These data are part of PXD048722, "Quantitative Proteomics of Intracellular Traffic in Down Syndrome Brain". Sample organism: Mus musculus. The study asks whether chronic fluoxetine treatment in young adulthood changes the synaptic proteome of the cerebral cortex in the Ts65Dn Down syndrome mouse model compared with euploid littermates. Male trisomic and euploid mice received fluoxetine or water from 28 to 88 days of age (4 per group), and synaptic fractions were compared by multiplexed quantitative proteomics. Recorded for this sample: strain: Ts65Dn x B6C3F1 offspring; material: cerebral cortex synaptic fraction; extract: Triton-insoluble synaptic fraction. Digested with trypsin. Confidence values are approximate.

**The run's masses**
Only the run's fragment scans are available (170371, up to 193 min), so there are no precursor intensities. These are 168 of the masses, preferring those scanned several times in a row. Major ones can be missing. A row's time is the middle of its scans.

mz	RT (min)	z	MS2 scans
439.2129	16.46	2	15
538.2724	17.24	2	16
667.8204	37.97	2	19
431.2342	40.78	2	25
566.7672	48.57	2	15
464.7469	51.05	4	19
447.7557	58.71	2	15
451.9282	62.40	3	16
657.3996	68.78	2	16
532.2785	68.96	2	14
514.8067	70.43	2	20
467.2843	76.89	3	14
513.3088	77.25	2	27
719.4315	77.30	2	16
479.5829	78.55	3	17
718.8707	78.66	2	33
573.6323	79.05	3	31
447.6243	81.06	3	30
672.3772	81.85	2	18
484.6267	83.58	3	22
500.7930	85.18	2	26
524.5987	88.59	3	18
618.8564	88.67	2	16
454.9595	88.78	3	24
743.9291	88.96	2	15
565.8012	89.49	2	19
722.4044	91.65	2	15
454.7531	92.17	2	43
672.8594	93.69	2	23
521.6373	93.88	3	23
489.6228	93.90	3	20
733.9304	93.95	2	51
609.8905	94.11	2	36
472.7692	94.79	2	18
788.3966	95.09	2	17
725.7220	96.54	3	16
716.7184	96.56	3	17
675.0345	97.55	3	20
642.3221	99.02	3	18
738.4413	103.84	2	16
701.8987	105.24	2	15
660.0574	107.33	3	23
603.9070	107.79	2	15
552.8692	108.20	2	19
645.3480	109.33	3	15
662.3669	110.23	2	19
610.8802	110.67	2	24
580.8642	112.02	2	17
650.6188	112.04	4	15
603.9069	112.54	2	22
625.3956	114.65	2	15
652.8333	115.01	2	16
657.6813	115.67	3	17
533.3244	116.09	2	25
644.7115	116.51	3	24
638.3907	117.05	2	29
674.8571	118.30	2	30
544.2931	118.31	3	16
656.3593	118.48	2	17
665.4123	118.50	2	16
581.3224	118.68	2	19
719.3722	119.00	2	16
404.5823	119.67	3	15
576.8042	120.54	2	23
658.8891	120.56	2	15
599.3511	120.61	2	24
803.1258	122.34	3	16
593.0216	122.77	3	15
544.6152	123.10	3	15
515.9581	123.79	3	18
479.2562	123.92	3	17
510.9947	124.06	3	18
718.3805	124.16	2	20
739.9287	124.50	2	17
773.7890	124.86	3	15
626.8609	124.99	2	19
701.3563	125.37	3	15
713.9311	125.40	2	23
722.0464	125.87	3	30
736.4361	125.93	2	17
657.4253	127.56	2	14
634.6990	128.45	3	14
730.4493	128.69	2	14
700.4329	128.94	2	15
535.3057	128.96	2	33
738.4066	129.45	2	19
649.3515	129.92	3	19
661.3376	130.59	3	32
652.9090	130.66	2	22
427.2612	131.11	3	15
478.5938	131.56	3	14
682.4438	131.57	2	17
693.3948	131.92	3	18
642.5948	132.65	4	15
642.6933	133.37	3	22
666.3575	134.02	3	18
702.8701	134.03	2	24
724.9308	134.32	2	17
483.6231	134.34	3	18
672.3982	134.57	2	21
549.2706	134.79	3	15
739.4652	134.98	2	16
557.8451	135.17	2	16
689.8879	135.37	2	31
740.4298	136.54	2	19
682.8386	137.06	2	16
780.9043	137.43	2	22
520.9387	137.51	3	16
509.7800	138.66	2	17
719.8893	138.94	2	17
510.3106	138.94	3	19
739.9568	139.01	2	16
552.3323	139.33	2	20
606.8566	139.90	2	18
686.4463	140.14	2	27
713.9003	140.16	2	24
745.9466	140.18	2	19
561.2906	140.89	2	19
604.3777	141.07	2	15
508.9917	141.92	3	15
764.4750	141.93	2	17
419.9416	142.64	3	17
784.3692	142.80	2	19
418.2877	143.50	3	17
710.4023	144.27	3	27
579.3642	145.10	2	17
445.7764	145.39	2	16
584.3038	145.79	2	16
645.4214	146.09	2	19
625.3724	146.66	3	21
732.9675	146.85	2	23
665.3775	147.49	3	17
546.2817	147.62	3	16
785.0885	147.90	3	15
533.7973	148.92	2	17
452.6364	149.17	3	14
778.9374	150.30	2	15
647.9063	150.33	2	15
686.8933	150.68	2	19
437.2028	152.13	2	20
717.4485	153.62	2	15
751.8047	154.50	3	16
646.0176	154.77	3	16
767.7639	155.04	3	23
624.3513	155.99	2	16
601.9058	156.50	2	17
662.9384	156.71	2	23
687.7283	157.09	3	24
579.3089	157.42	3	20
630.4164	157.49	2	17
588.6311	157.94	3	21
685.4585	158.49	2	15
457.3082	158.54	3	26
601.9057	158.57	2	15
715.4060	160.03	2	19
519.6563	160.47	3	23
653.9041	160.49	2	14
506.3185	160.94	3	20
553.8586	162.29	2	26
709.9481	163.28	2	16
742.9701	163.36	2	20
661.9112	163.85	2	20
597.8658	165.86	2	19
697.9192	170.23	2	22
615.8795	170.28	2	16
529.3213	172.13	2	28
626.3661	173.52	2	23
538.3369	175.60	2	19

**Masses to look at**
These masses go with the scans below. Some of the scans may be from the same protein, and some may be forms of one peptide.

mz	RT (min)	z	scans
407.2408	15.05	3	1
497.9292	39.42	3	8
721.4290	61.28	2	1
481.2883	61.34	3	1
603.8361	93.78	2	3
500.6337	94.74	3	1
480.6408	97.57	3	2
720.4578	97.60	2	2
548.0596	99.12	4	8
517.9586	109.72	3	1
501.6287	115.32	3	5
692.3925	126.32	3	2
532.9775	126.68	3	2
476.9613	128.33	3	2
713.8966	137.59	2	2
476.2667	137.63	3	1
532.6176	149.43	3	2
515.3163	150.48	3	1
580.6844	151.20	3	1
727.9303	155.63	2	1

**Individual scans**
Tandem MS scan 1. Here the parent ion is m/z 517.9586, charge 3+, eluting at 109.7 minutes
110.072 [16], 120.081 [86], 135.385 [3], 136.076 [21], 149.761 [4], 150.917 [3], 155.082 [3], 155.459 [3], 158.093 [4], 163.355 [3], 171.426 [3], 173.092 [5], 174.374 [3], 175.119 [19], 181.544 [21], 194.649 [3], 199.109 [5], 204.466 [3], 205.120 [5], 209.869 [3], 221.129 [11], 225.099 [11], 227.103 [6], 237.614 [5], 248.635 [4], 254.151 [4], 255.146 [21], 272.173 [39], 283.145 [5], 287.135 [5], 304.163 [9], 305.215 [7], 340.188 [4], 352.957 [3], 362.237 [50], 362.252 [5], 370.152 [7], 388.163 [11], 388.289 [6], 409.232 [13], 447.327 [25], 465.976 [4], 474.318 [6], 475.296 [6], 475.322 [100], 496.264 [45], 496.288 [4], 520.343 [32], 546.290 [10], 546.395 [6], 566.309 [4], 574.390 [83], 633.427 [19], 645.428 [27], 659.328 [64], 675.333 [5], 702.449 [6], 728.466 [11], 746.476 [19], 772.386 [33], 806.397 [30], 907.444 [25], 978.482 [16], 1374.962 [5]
Leading candidate: (+304.21)-GIVATFYSHPR (confident, 99%)
Interpreted peaks: 110.072: imm H; 120.081: imm F; 136.076: imm Y; 155.082: internal AT-H2O; 158.093: y1-NH3+; 173.092: internal AT; 175.119: y1+; 205.120: y3++; 225.099: internal SH; 248.635: y4++; 255.146: y2-NH3+; 272.173: y2+; 305.215: whole tag; 362.237: b1+; 370.152: internal YSH-H2O; 388.163: internal YSH; 409.232: y3+; 447.327: a2+; 475.322: b2+; 496.264: y4+; 546.395: a3+; 574.390: b3+; 645.428: b4+; 659.328: y5+; 728.466: b5-H2O+; 746.476: b5+; 806.397: y6+; 907.444: y7+; 978.482: y8+

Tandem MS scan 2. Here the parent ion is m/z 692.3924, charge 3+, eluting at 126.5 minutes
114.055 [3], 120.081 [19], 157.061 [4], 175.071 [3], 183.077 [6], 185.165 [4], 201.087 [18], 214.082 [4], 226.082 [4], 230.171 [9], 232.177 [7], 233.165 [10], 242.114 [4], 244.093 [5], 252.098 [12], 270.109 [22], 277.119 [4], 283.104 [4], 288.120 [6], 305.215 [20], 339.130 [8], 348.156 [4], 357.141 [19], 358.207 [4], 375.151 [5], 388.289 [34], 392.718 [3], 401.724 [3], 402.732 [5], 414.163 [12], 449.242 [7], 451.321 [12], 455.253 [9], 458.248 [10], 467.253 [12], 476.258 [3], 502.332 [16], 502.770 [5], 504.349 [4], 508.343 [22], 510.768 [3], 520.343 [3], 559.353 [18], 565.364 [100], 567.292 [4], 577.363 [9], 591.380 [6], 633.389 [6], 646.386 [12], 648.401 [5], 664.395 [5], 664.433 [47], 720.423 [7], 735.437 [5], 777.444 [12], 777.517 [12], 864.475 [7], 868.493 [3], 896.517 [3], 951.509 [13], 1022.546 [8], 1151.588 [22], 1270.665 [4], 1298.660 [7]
Leading candidate: (+42.01)-ASSSGSK(+304.21)AEFIVGGK(+304.21) (confident, 99%)
Interpreted peaks: 114.055: b1+; 120.081: imm F; 157.061: internal SS-H2O; 175.071: internal SS; 183.077: b2-H2O+; 201.087: b2+; 270.109: b3-H2O+; 277.119: internal EF; 288.120: b3+; 305.215: whole tag; 348.156: internal AEF; 357.141: b4-H2O+; 375.151: b4+; 414.163: b5-H2O+; 451.321: y1+; 467.253: b7-H2O++; 476.258: b7++; 502.332: internal SK(+304.21)-H2O; 502.770: b8-H2O++; 504.349: internal K(+304.21)A; 508.343: y2+; 520.343: internal SK(+304.21); 559.353: internal GSK(+304.21)-H2O; 565.364: y3+; 567.292: b9-H2O++; 577.363: internal GSK(+304.21); 591.380: internal SK(+304.21)A; 633.389: internal K(+304.21)AE; 648.401: internal GSK(+304.21)A; 664.395: internal SGSK(+304.21); 664.433: y4+; 720.423: internal SK(+304.21)AE; 777.517: y5+; 951.509: b7+; 1022.546: b8+; 1151.588: b9+; 1270.665: a10+; 1298.660: b10+

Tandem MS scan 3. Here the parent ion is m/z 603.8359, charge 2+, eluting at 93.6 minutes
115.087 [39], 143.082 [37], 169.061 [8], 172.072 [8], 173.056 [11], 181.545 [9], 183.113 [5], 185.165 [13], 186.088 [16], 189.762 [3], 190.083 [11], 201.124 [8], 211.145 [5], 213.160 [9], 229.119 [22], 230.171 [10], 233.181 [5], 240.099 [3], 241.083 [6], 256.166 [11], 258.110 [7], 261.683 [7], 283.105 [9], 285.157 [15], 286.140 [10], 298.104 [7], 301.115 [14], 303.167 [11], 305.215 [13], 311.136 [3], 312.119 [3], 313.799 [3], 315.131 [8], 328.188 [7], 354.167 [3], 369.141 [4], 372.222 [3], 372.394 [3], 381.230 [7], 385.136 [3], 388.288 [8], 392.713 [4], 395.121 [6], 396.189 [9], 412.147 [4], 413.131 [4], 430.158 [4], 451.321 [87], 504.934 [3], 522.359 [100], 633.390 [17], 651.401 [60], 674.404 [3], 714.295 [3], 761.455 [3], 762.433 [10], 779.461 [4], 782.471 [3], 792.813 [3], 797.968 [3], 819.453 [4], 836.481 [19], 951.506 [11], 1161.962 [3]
Leading candidate: no reliable match

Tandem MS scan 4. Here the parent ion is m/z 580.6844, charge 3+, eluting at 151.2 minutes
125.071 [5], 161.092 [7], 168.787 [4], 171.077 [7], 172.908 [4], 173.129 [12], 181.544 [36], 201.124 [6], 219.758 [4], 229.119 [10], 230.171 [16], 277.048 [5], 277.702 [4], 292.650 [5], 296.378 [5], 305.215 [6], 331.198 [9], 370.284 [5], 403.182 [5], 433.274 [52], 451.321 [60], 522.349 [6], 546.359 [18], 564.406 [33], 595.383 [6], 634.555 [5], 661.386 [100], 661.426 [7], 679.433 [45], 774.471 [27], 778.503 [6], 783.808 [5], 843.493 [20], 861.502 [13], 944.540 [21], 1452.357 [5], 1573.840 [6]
Leading candidate: (+304.21)-QIDLSTVDLK(+304.21) (confident, 99%)
Interpreted peaks: 173.129: internal LS-CO; 201.124: internal LS; 229.119: internal ID; 305.215: whole tag; 403.182: internal STVD; 433.274: b1+; 451.321: y1+; 546.359: b2+; 564.406: y2+; 661.386: b3+; 661.426: y3-H2O+; 679.433: y3+; 774.471: b4+; 778.503: y4+; 843.493: b5-H2O+; 861.502: b5+; 944.540: b6-H2O+

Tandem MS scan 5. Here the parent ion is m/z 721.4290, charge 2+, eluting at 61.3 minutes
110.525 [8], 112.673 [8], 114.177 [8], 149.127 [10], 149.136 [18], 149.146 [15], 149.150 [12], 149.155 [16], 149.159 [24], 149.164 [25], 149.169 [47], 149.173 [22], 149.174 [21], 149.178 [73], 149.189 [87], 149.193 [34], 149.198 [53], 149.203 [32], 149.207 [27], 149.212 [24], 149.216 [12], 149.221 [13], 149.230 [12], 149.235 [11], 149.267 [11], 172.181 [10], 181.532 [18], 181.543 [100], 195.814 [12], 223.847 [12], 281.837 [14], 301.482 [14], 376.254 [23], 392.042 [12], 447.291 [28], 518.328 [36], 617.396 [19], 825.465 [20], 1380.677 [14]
Leading candidate: (+304.21)-AAAVSTEGK(+304.21) (probable, 90%)
Interpreted peaks: 376.254: b1+; 447.291: b2+; 518.328: b3+; 617.396: b4+; 825.465: y5+

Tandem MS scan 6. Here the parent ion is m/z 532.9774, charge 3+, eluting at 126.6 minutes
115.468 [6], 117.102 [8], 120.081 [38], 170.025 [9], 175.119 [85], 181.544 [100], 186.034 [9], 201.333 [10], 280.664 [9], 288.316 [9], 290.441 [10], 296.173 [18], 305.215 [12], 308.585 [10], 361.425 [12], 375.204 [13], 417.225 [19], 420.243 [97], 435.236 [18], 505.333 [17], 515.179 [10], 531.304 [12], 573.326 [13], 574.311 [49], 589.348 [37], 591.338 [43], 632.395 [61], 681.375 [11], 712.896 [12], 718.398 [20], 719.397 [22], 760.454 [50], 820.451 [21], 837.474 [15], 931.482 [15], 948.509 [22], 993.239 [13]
Leading candidate: (+304.21)-DIVQFVPYRR (confident, 99%)
Interpreted peaks: 120.081: imm F; 175.119: y1+; 296.173: y4++; 305.215: whole tag; 375.204: internal VQF; 417.225: internal PYR; 420.243: b1+; 505.333: a2+; 573.326: y4-H2O+; 574.311: y4-NH3+; 589.348: y9++; 591.338: y4+; 632.395: b3+; 760.454: b4+; 820.451: y6-NH3+; 837.474: y6+; 948.509: y7-NH3+

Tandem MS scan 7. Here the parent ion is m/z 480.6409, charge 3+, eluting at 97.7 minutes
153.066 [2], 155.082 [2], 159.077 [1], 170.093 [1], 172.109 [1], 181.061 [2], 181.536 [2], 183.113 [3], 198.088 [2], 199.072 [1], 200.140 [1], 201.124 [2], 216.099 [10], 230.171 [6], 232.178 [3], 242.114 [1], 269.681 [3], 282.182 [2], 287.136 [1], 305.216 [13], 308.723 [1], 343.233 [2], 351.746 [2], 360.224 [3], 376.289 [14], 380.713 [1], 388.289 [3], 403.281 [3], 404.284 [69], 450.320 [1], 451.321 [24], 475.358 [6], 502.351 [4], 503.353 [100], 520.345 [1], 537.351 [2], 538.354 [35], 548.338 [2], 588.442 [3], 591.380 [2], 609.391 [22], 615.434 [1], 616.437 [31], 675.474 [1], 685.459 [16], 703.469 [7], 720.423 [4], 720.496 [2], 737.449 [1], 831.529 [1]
Leading candidate: (+304.21)-VVLSQASK(+304.21) (confident, 99%)
Interpreted peaks: 159.077: internal AS; 183.113: internal LS-H2O; 198.088: internal SQ-H2O; 201.124: internal LS; 216.099: internal SQ; 269.681: y2++; 287.136: internal SQA; 305.216: whole tag; 360.224: y4-H2O++; 376.289: a1+; 404.284: b1+; 451.321: y1+; 475.358: a2+; 503.353: b2+; 520.345: y2-H2O+; 538.354: y2+; 588.442: a3+; 591.380: y3-H2O+; 609.391: y3+; 616.437: b3+; 675.474: a4+; 685.459: b4-H2O+; 703.469: b4+; 720.423: y4-NH3+; 737.449: y4+; 831.529: b5+

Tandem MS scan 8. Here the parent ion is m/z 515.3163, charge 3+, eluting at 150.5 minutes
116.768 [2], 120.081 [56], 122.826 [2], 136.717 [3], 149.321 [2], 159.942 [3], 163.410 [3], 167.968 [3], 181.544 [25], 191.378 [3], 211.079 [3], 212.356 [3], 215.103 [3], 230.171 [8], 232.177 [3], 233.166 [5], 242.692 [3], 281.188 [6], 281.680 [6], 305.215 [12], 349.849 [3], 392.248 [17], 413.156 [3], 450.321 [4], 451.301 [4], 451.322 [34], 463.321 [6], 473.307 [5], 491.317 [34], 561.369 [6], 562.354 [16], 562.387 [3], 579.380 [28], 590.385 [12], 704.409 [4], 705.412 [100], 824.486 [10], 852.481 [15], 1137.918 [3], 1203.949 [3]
Leading candidate: (+304.21)-SVVDFIQK(+304.21) (confident, 99%)
Interpreted peaks: 120.081: imm F; 215.103: internal VD; 281.680: y2-NH3++; 305.215: whole tag; 392.248: b1+; 451.322: y1+; 463.321: a2+; 473.307: b2-H2O+; 491.317: b2+; 561.369: y2-H2O+; 562.354: y2-NH3+; 562.387: a3+; 579.380: y2+; 590.385: b3+; 705.412: b4+; 824.486: a5+; 852.481: b5+

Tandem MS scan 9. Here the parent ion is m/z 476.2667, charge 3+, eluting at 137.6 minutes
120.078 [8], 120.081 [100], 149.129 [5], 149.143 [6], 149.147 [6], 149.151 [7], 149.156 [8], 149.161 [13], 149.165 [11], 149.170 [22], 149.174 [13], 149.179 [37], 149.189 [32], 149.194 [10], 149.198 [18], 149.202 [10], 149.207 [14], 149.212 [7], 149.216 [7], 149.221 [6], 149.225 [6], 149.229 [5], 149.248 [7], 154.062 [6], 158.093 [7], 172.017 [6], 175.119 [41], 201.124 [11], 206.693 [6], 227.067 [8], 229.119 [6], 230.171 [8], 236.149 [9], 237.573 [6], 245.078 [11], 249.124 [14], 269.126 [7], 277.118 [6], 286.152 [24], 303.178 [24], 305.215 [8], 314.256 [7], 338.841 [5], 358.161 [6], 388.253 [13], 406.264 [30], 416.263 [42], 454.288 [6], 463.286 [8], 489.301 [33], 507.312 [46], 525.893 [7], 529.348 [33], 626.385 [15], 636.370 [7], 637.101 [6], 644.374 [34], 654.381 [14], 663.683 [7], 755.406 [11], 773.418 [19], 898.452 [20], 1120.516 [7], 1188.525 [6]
Leading candidate: (+304.21)-TTFEDLIQR (confident, 99%)
Interpreted peaks: 120.081: imm F; 158.093: y1-NH3+; 175.119: y1+; 201.124: internal DL-CO; 227.067: internal ED-H2O; 229.119: internal DL; 245.078: internal ED; 249.124: internal TF; 277.118: internal FE; 286.152: y2-NH3+; 303.178: y2+; 305.215: whole tag; 358.161: internal EDL; 406.264: b1+; 416.263: y3+; 489.301: b2-H2O+; 507.312: b2+; 529.348: y4+; 626.385: a3+; 636.370: b3-H2O+; 644.374: y5+; 654.381: b3+; 755.406: y6-H2O+; 773.418: y6+; 898.452: b5+

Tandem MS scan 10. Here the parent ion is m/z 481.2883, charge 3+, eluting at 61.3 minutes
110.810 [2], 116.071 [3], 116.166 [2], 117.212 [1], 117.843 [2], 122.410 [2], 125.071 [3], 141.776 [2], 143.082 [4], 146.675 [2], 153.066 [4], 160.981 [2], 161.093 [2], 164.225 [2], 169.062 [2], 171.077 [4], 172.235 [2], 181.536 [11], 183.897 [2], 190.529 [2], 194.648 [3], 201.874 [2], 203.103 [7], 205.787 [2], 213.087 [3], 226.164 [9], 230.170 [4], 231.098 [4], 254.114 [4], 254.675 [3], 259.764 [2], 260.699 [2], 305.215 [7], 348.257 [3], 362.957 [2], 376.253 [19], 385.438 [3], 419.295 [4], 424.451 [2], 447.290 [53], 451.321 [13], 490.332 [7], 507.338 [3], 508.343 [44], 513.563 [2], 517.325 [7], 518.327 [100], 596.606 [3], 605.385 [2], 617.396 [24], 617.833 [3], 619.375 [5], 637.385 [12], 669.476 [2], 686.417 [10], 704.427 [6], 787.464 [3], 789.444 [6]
Same neutral mass as scan 5, in a different charge state and at about the same time. The peaks in common include scan 5's b1+, b2+, b3+ and b4+.
Leading candidate: (+304.21)-AAAVSTEGK(+304.21) (confident, 99%)
Interpreted peaks: 143.082: internal AA; 203.103: internal TE-CO; 213.087: internal TE-H2O; 226.164: y1++; 231.098: internal TE; 254.675: y2++; 305.215: whole tag; 348.257: a1+; 376.253: b1+; 419.295: a2+; 447.290: b2+; 451.321: y1+; 490.332: a3+; 508.343: y2+; 518.327: b3+; 617.396: b4+; 619.375: y3-H2O+; 637.385: y3+; 686.417: b5-H2O+; 704.427: b5+; 787.464: b6-H2O+

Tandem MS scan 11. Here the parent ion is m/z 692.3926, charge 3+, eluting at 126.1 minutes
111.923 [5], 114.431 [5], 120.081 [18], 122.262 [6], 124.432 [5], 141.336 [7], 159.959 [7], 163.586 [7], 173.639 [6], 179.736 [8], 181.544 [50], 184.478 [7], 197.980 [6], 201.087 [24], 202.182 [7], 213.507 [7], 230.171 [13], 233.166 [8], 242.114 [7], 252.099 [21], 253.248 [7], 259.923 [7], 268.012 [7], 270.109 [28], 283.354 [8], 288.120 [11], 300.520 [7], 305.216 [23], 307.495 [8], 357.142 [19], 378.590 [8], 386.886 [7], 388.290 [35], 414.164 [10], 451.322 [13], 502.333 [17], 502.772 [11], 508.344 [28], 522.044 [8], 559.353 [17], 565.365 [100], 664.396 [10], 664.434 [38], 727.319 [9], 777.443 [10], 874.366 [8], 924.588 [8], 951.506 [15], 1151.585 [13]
The same precursor as scan 2 and at about the same time. The peaks in common include that scan's b2+, b3+, b7+, b9+, y1+, y2+, y3+ and y4+.
Leading candidate: (+42.01)-ASSSGSK(+304.21)AEFIVGGK(+304.21) (confident, 99%)
Interpreted peaks: 120.081: imm F; 201.087: b2+; 270.109: b3-H2O+; 288.120: b3+; 305.216: whole tag; 357.142: b4-H2O+; 414.164: b5-H2O+; 451.322: y1+; 502.772: b8-H2O++; 508.344: y2+; 565.365: y3+; 664.396: internal SGSK(+304.21); 664.434: y4+; 924.588: y6+; 951.506: b7+; 1151.585: b9+

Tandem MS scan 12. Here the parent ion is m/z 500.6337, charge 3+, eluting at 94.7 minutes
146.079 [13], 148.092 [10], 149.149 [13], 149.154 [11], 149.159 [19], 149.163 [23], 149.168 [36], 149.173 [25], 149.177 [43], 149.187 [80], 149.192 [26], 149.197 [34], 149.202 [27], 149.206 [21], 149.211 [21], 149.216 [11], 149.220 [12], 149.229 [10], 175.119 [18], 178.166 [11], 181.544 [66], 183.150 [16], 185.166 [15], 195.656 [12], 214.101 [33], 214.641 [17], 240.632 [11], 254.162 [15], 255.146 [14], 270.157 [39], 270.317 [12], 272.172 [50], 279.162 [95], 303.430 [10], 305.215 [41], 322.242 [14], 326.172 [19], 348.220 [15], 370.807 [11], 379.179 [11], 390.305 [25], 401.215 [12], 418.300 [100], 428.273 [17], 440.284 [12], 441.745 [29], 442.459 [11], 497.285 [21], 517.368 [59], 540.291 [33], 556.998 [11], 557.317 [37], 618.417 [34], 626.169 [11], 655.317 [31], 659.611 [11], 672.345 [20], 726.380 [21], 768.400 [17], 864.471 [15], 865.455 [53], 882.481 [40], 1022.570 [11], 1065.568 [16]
Leading candidate: (+304.21)-IVTPLDERPR (confident, 99%)
Interpreted peaks: 175.119: y1+; 214.641: y3++; 254.162: y2-H2O+; 255.146: y2-NH3+; 270.157: y4-H2O++; 272.172: y2+; 279.162: y4++; 305.215: whole tag; 326.172: internal PLD; 390.305: a1+; 418.300: b1+; 428.273: y3+; 441.745: y7++; 517.368: b2+; 540.291: y4-NH3+; 557.317: y4+; 618.417: b3+; 655.317: y5-NH3+; 672.345: y5+; 768.400: y6-NH3+; 864.471: y7-H2O+; 865.455: y7-NH3+; 882.481: y7+; 1065.568: y9-NH3+

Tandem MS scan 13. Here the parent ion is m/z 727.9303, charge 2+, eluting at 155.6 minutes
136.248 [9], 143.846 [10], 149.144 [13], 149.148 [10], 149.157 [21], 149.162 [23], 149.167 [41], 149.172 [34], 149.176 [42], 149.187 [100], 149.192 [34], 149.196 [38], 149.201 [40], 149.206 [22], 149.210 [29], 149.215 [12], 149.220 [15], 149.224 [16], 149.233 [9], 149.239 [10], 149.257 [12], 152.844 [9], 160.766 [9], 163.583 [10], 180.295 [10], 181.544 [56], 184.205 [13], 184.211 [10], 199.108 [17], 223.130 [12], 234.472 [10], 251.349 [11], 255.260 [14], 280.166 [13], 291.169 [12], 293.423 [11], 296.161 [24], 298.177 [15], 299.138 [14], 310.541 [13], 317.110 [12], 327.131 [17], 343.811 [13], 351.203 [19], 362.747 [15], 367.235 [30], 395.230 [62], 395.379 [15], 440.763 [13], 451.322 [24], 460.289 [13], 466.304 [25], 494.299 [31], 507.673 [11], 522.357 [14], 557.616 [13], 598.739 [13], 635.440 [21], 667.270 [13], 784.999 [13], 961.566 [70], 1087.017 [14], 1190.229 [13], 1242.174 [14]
Leading candidate: unidentified

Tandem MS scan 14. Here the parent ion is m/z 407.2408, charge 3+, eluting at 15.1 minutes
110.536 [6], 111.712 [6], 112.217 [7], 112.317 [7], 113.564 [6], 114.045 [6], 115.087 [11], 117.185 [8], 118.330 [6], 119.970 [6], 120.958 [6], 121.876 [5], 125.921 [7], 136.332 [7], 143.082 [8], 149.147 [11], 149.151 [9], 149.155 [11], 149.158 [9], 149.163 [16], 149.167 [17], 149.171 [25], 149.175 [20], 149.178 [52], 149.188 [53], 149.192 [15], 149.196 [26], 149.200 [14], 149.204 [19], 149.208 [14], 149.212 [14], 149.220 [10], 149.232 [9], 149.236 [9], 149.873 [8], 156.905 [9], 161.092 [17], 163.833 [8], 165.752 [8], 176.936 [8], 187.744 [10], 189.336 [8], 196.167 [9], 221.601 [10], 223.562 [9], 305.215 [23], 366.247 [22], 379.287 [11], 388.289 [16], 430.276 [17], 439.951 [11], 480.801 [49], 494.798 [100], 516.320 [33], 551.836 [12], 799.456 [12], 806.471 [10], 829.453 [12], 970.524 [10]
Leading candidate: K(+304.21)AARQEAAA (possible, 50%); alternatively (+304.21)-KAARQEAAA (unlikely, 10%)
Same sequence; the site is what is uncertain.
Interpreted peaks, taking the likeliest candidate: 143.082: y2-H2O+; 161.092: y2+; 305.215: whole tag; 366.247: b4++; 430.276: b5++; 494.798: b6++

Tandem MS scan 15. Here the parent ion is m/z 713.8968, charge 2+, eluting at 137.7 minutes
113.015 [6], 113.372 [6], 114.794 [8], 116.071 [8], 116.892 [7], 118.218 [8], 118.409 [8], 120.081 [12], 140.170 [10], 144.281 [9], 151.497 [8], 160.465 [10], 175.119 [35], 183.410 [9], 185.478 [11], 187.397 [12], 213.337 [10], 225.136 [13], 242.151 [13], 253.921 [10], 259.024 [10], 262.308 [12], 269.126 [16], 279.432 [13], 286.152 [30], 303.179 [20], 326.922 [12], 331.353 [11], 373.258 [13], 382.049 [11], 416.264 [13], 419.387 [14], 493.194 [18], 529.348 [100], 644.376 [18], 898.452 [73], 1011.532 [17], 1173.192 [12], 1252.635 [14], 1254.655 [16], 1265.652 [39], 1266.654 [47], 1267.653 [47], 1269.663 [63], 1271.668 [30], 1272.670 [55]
Same neutral mass as scan 9, in a different charge state and at about the same time. Shared peaks include that scan's b5+, y1+, y2+, y3+, y4+ and y5+.
Leading candidate: (+304.21)-TTFEDLIQR (confident, 99%)
Interpreted peaks: 120.081: imm F; 175.119: y1+; 286.152: y2-NH3+; 303.179: y2+; 416.264: y3+; 493.194: internal TFED; 529.348: y4+; 644.376: y5+; 898.452: b5+; 1011.532: b6+

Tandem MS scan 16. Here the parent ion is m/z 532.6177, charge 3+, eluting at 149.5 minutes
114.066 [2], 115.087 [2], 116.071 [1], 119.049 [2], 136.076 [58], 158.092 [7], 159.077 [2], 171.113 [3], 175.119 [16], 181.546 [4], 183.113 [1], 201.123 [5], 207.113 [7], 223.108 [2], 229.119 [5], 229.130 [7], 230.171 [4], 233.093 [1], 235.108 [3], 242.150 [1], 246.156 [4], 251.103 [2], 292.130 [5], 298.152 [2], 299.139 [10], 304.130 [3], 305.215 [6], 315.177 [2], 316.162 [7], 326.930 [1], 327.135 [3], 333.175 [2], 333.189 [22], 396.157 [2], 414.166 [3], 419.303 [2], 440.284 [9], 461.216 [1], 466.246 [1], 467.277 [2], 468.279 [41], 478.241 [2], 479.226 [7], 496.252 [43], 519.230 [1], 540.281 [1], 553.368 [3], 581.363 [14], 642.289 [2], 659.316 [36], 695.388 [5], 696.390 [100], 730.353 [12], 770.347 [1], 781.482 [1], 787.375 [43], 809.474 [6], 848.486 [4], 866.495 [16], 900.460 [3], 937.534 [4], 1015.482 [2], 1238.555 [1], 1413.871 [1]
Leading candidate: (+304.21)-YLDLGAYYSAR (confident, 99%)
Interpreted peaks: 136.076: imm Y; 158.092: y1-NH3+; 159.077: internal SA; 171.113: internal LG; 175.119: y1+; 201.123: internal LD-CO; 207.113: internal AY-CO; 223.108: internal YS-CO; 229.119: internal LD; 229.130: y2-NH3+; 233.093: internal YS-H2O; 235.108: internal AY; 242.150: internal LGA; 246.156: y2+; 251.103: internal YS; 292.130: internal GAY; 299.139: internal YY-CO; 305.215: whole tag; 315.177: y3-H2O+; 316.162: y3-NH3+; 327.135: internal YY; 333.189: y3+; 396.157: internal YYS-H2O; 414.166: internal YYS; 440.284: a1+; 468.279: b1+; 478.241: y4-H2O+; 479.226: y4-NH3+; 496.252: y4+; 553.368: a2+; 581.363: b2+; 642.289: y5-NH3+; 659.316: y5+; 696.390: b3+; 730.353: y6+; 770.347: y7-NH3+; 781.482: a4+; 787.375: y7+; 809.474: b4+; 848.486: b5-H2O+; 866.495: b5+; 900.460: y8+; 937.534: b6+; 1015.482: y9+

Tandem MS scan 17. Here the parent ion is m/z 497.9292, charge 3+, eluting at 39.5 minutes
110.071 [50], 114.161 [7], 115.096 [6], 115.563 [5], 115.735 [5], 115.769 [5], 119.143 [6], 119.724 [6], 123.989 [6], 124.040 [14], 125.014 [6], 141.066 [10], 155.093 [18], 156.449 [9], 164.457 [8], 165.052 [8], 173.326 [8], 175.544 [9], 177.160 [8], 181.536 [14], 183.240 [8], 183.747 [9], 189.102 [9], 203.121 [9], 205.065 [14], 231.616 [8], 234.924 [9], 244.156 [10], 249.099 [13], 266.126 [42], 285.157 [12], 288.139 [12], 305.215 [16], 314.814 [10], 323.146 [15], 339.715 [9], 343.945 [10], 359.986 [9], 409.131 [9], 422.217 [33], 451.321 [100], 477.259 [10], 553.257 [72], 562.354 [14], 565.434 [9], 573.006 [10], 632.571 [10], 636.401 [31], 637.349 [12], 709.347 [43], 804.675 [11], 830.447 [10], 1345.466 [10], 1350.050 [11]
Leading candidate: unassigned

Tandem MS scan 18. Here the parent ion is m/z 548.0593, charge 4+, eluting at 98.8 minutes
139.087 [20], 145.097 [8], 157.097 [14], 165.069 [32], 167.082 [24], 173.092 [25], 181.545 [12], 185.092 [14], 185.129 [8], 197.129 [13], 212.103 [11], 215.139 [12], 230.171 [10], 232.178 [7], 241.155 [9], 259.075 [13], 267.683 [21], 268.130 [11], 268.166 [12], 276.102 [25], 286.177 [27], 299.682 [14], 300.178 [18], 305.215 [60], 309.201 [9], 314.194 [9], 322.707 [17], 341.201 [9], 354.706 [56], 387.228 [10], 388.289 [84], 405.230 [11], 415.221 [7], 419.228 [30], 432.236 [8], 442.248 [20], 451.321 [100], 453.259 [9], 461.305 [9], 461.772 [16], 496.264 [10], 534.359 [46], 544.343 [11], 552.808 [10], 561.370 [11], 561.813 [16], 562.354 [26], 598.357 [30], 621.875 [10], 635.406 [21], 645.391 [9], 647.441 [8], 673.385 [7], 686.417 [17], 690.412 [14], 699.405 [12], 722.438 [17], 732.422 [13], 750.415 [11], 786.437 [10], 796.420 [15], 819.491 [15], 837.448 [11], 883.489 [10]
Leading candidate: QM(+15.99)IK(+304.21)EAFAGDDVIK(+304.21) (unlikely, 30%)
Interpreted peaks: 212.103: b2-CH4SO+; 259.075: b2-NH3+; 276.102: b2+; 305.215: whole tag; 451.321: y1+

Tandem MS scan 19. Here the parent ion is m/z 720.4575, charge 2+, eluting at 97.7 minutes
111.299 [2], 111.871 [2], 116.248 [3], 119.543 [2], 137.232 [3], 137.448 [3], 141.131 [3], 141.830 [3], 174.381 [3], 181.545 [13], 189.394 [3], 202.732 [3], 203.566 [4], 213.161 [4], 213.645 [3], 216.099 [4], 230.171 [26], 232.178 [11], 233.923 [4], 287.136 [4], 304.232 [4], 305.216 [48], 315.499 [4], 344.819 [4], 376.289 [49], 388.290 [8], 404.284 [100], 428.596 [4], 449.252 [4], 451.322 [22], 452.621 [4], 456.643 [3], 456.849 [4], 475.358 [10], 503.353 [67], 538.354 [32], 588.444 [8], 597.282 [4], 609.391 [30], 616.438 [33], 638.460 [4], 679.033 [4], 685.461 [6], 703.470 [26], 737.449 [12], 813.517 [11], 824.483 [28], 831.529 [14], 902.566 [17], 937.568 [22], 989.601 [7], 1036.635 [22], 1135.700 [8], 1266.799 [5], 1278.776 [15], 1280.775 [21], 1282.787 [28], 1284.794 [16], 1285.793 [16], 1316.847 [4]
The same neutral mass as scan 7, at another charge and at about the same time. The peaks in common include that scan's b2+, b3+, b4+, b5+, y1+, y2+, y3+ and y4+.
Leading candidate: (+304.21)-VVLSQASK(+304.21) (confident, 99%)
Interpreted peaks: 213.161: internal VL; 216.099: internal SQ; 287.136: internal SQA; 305.216: whole tag; 376.289: a1+; 404.284: b1+; 451.322: y1+; 475.358: a2+; 503.353: b2+; 538.354: y2+; 588.444: a3+; 609.391: y3+; 616.438: b3+; 685.461: b4-H2O+; 703.470: b4+; 737.449: y4+; 813.517: b5-H2O+; 824.483: y5+; 831.529: b5+; 902.566: b6+; 937.568: y6+; 989.601: b7+; 1036.635: y7+

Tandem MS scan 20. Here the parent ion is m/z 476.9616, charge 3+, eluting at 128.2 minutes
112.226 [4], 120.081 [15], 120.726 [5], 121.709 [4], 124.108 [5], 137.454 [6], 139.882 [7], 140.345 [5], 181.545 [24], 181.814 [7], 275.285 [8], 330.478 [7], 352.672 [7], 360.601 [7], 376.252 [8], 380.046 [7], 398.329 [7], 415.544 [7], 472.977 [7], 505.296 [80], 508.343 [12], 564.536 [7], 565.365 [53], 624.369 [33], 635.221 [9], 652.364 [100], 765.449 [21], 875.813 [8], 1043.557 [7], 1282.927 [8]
Compared with scan 2, this peptide measures about 646.29 Da lighter. Recurring here: that scan's y2+ and y3+. Shifted by that mass: scan 2's b8+ to 376.252 (b1+ here), b9+ to 505.296 (b2+ here), b10+ to 652.364 (b3+ here).
Leading candidate: (+304.21)-AEFIVGGK(+304.21) (confident, 99%)
Interpreted peaks: 120.081: imm F; 376.252: b1+; 505.296: b2+; 508.343: y2+; 565.365: y3+; 624.369: a3+; 652.364: b3+; 765.449: b4+

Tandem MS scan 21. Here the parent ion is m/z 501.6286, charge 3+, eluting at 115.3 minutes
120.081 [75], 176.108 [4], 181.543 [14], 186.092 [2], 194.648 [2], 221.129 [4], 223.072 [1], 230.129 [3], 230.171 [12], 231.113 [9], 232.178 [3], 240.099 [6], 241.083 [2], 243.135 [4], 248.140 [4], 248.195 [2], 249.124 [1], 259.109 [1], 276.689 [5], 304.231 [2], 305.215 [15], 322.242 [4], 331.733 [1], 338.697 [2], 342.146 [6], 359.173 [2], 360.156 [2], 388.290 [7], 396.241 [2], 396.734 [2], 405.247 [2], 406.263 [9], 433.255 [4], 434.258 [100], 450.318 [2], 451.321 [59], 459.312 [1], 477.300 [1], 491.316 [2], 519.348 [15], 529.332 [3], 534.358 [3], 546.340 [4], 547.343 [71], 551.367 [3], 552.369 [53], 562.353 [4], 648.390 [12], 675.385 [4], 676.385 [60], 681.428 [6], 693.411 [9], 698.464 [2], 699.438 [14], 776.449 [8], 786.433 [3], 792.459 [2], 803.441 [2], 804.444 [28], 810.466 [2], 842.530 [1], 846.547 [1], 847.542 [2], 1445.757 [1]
Leading candidate: (+304.21)-ELEQFTK(+304.21) (confident, 99%)
Interpreted peaks: 120.081: imm F; 221.129: internal FT-CO; 231.113: internal FT-H2O; 243.135: internal LE; 249.124: internal FT; 276.689: y2++; 305.215: whole tag; 405.247: y4-H2O++; 406.263: a1+; 434.258: b1+; 451.321: y1+; 519.348: a2+; 529.332: b2-H2O+; 534.358: y2-H2O+; 547.343: b2+; 552.369: y2+; 648.390: a3+; 676.385: b3+; 681.428: y3-H2O+; 699.438: y3+; 776.449: a4+; 786.433: b4-H2O+; 804.444: b4+; 810.466: y4-NH3+

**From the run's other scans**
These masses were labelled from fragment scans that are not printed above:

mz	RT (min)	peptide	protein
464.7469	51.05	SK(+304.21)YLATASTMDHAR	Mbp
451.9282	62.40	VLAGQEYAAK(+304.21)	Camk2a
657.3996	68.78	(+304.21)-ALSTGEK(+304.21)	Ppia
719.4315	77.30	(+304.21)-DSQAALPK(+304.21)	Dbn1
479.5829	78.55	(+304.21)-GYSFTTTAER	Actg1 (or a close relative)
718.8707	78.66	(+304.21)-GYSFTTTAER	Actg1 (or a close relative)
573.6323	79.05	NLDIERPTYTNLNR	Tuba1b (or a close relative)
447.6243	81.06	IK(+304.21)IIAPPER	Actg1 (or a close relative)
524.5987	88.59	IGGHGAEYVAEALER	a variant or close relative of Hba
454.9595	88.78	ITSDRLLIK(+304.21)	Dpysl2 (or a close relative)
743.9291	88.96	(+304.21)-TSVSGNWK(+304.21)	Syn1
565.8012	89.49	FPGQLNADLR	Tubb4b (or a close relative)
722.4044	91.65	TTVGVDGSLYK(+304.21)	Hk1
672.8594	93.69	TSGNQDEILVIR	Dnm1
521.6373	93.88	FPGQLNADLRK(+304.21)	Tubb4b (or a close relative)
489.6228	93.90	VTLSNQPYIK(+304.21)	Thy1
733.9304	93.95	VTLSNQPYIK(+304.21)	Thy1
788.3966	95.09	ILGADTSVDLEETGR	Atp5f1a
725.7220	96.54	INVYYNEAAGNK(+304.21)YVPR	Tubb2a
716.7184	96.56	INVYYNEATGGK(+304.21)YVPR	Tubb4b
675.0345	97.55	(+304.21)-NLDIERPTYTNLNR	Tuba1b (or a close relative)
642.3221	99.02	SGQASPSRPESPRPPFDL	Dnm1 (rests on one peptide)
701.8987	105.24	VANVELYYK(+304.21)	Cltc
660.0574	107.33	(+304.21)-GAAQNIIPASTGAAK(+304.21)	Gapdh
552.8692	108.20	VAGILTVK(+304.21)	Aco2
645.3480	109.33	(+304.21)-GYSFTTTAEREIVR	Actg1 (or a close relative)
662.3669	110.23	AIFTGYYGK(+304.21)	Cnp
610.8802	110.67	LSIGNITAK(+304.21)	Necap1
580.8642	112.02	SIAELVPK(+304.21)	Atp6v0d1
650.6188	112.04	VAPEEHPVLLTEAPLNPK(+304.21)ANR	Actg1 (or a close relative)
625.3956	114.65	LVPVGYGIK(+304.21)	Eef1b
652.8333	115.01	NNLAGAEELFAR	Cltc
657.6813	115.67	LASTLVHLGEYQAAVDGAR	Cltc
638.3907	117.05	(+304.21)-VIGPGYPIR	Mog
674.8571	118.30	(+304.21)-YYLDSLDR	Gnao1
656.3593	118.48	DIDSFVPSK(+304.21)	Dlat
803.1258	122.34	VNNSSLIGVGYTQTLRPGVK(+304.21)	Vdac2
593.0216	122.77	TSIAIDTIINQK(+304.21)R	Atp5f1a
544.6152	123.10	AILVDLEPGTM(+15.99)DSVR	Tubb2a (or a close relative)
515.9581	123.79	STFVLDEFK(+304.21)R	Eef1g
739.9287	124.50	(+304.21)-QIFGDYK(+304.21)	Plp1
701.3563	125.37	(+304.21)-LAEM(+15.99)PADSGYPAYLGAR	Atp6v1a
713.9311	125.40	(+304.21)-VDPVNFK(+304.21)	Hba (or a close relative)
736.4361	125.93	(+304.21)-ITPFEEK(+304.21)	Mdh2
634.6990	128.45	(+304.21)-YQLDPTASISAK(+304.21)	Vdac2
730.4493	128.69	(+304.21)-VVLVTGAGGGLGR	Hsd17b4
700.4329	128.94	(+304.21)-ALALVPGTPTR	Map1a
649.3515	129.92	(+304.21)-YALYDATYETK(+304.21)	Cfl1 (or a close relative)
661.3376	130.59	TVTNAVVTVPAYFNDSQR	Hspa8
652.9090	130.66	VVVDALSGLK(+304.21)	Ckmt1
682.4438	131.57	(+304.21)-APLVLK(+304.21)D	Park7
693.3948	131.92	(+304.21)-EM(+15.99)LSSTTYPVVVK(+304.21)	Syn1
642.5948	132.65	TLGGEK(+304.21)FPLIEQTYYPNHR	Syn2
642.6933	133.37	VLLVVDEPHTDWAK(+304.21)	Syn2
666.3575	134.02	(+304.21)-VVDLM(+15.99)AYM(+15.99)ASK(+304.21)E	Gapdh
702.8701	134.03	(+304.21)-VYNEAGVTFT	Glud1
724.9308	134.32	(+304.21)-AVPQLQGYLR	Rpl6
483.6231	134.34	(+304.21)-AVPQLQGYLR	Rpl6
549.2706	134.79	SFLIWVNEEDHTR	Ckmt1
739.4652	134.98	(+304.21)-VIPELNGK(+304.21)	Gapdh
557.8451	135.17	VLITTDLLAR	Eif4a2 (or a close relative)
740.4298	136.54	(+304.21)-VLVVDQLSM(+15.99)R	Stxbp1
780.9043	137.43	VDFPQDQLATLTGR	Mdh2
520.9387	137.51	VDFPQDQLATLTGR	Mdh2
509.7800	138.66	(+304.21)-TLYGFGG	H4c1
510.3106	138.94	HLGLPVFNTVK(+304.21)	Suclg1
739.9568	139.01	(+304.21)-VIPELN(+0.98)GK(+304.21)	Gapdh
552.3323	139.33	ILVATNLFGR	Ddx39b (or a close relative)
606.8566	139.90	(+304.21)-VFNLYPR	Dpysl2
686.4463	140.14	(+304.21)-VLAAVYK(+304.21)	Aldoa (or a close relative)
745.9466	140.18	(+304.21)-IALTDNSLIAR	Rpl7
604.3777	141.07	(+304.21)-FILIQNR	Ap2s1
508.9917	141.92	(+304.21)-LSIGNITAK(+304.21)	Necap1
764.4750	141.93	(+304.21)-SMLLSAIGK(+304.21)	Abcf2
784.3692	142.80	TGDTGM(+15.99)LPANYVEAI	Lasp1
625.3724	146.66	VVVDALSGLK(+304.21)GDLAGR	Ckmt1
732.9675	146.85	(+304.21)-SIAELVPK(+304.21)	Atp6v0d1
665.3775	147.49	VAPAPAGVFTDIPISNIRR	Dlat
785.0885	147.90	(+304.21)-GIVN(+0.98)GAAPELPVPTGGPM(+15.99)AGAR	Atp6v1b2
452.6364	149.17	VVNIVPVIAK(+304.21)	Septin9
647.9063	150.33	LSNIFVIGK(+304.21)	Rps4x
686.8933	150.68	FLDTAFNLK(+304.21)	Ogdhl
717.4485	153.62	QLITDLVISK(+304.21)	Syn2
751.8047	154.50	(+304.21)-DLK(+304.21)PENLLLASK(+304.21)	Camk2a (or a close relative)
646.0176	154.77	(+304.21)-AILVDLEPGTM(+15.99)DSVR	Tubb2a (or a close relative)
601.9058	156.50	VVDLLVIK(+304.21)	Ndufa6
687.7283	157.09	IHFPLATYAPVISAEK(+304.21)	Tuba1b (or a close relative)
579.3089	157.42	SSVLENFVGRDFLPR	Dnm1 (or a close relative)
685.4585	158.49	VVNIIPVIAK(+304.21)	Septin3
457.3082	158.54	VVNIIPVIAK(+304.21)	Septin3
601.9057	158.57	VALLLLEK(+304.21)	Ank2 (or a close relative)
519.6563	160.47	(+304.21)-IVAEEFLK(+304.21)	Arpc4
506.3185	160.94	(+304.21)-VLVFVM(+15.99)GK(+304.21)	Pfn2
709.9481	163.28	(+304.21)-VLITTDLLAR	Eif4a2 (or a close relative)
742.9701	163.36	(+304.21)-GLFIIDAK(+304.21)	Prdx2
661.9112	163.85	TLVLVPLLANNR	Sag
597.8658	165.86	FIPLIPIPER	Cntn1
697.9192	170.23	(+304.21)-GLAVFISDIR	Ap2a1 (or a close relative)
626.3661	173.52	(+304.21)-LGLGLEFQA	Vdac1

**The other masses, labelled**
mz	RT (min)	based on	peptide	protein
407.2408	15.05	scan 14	K(+304.21)AARQEAAA (uncertain)	Ndufb10, if the peptide is right
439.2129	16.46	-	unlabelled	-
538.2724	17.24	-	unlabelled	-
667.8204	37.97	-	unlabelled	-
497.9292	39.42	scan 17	unlabelled	-
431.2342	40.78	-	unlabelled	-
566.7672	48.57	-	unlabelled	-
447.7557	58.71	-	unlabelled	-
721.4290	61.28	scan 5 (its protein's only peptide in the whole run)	(+304.21)-AAAVSTEGK(+304.21)	Tlnrd1 (rests on one peptide)
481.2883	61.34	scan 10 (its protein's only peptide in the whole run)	(+304.21)-AAAVSTEGK(+304.21)	Tlnrd1 (rests on one peptide)
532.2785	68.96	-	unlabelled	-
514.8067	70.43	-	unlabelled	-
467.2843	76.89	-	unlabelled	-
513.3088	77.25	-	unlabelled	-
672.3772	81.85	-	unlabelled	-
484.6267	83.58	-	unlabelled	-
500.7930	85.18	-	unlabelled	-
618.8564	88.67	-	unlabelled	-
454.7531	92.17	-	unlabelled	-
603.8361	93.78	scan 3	unlabelled	-
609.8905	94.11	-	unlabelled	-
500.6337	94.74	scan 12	(+304.21)-IVTPLDERPR	Sh3d19
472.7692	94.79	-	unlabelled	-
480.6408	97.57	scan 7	(+304.21)-VVLSQASK(+304.21)	Sec31a
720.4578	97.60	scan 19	(+304.21)-VVLSQASK(+304.21)	Sec31a
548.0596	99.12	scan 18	QM(+15.99)IK(+304.21)EAFAGDDVIK(+304.21) (only a guess)	Utp14a, if the peptide is right
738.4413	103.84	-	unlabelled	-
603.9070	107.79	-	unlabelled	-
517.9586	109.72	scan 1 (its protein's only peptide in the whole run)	(+304.21)-GIVATFYSHPR	Gpld1 (rests on one peptide)
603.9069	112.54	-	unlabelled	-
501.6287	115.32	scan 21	(+304.21)-ELEQFTK(+304.21)	Ndufb10
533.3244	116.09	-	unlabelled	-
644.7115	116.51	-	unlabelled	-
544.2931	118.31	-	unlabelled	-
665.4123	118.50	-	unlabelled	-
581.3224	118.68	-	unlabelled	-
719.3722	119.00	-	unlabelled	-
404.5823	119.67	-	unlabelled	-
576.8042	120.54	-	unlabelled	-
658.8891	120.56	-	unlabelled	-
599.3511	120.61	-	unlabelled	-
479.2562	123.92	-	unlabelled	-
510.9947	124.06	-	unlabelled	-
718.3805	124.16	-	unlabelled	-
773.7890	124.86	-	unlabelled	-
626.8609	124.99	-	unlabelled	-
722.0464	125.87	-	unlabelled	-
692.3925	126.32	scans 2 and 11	(+42.01)-ASSSGSK(+304.21)AEFIVGGK(+304.21)	Csnk1a1
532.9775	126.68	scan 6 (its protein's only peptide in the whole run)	(+304.21)-DIVQFVPYRR	Cpne1 (rests on one peptide)
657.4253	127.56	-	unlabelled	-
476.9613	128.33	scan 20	(+304.21)-AEFIVGGK(+304.21)	Csnk1a1
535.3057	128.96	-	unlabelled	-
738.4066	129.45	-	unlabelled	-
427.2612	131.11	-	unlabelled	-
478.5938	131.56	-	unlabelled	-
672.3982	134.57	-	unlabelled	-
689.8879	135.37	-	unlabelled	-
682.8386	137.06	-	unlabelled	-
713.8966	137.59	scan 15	(+304.21)-TTFEDLIQR	Sec31a
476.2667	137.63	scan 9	(+304.21)-TTFEDLIQR	Sec31a
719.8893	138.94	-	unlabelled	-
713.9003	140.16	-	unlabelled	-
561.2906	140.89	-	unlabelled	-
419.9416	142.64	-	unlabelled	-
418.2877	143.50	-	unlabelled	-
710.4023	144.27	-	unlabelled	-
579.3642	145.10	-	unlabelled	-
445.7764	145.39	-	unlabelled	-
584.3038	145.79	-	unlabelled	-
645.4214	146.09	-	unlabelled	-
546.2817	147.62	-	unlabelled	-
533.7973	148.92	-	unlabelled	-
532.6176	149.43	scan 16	(+304.21)-YLDLGAYYSAR	Ndufb10
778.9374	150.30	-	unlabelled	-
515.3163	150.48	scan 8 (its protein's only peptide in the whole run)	(+304.21)-SVVDFIQK(+304.21)	Cpa4 (rests on one peptide)
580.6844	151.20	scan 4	(+304.21)-QIDLSTVDLK(+304.21)	Manf
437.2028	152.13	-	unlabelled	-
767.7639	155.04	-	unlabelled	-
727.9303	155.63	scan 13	unlabelled	-
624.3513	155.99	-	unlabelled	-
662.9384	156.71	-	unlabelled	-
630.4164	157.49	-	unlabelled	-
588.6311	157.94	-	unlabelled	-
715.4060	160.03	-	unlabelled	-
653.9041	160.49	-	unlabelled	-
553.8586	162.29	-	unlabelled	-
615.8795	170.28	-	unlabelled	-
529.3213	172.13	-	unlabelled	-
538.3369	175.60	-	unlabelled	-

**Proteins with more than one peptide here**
- Scans 2, 11 and 20: 2 peptides of Casein kinase I isoform alpha (Csnk1a1, Q8BK63). These scans cover residues 2-16 of its 337 residues.
- Scans 7, 9, 15 and 19: 2 peptides of Protein transport protein Sec31A (Sec31a, Q3UPL0). These scans cover residues 1131-1139 and 1220-1227 of its 1230 residues.
- Scans 16 and 21: 2 peptides of NADH dehydrogenase [ubiquinone] 1 beta subcomplex subunit 10 (Ndufb10, Q9DCS9). These scans cover residues 128-134 and 143-153 of its 176 residues. Scan 14 may belong here too.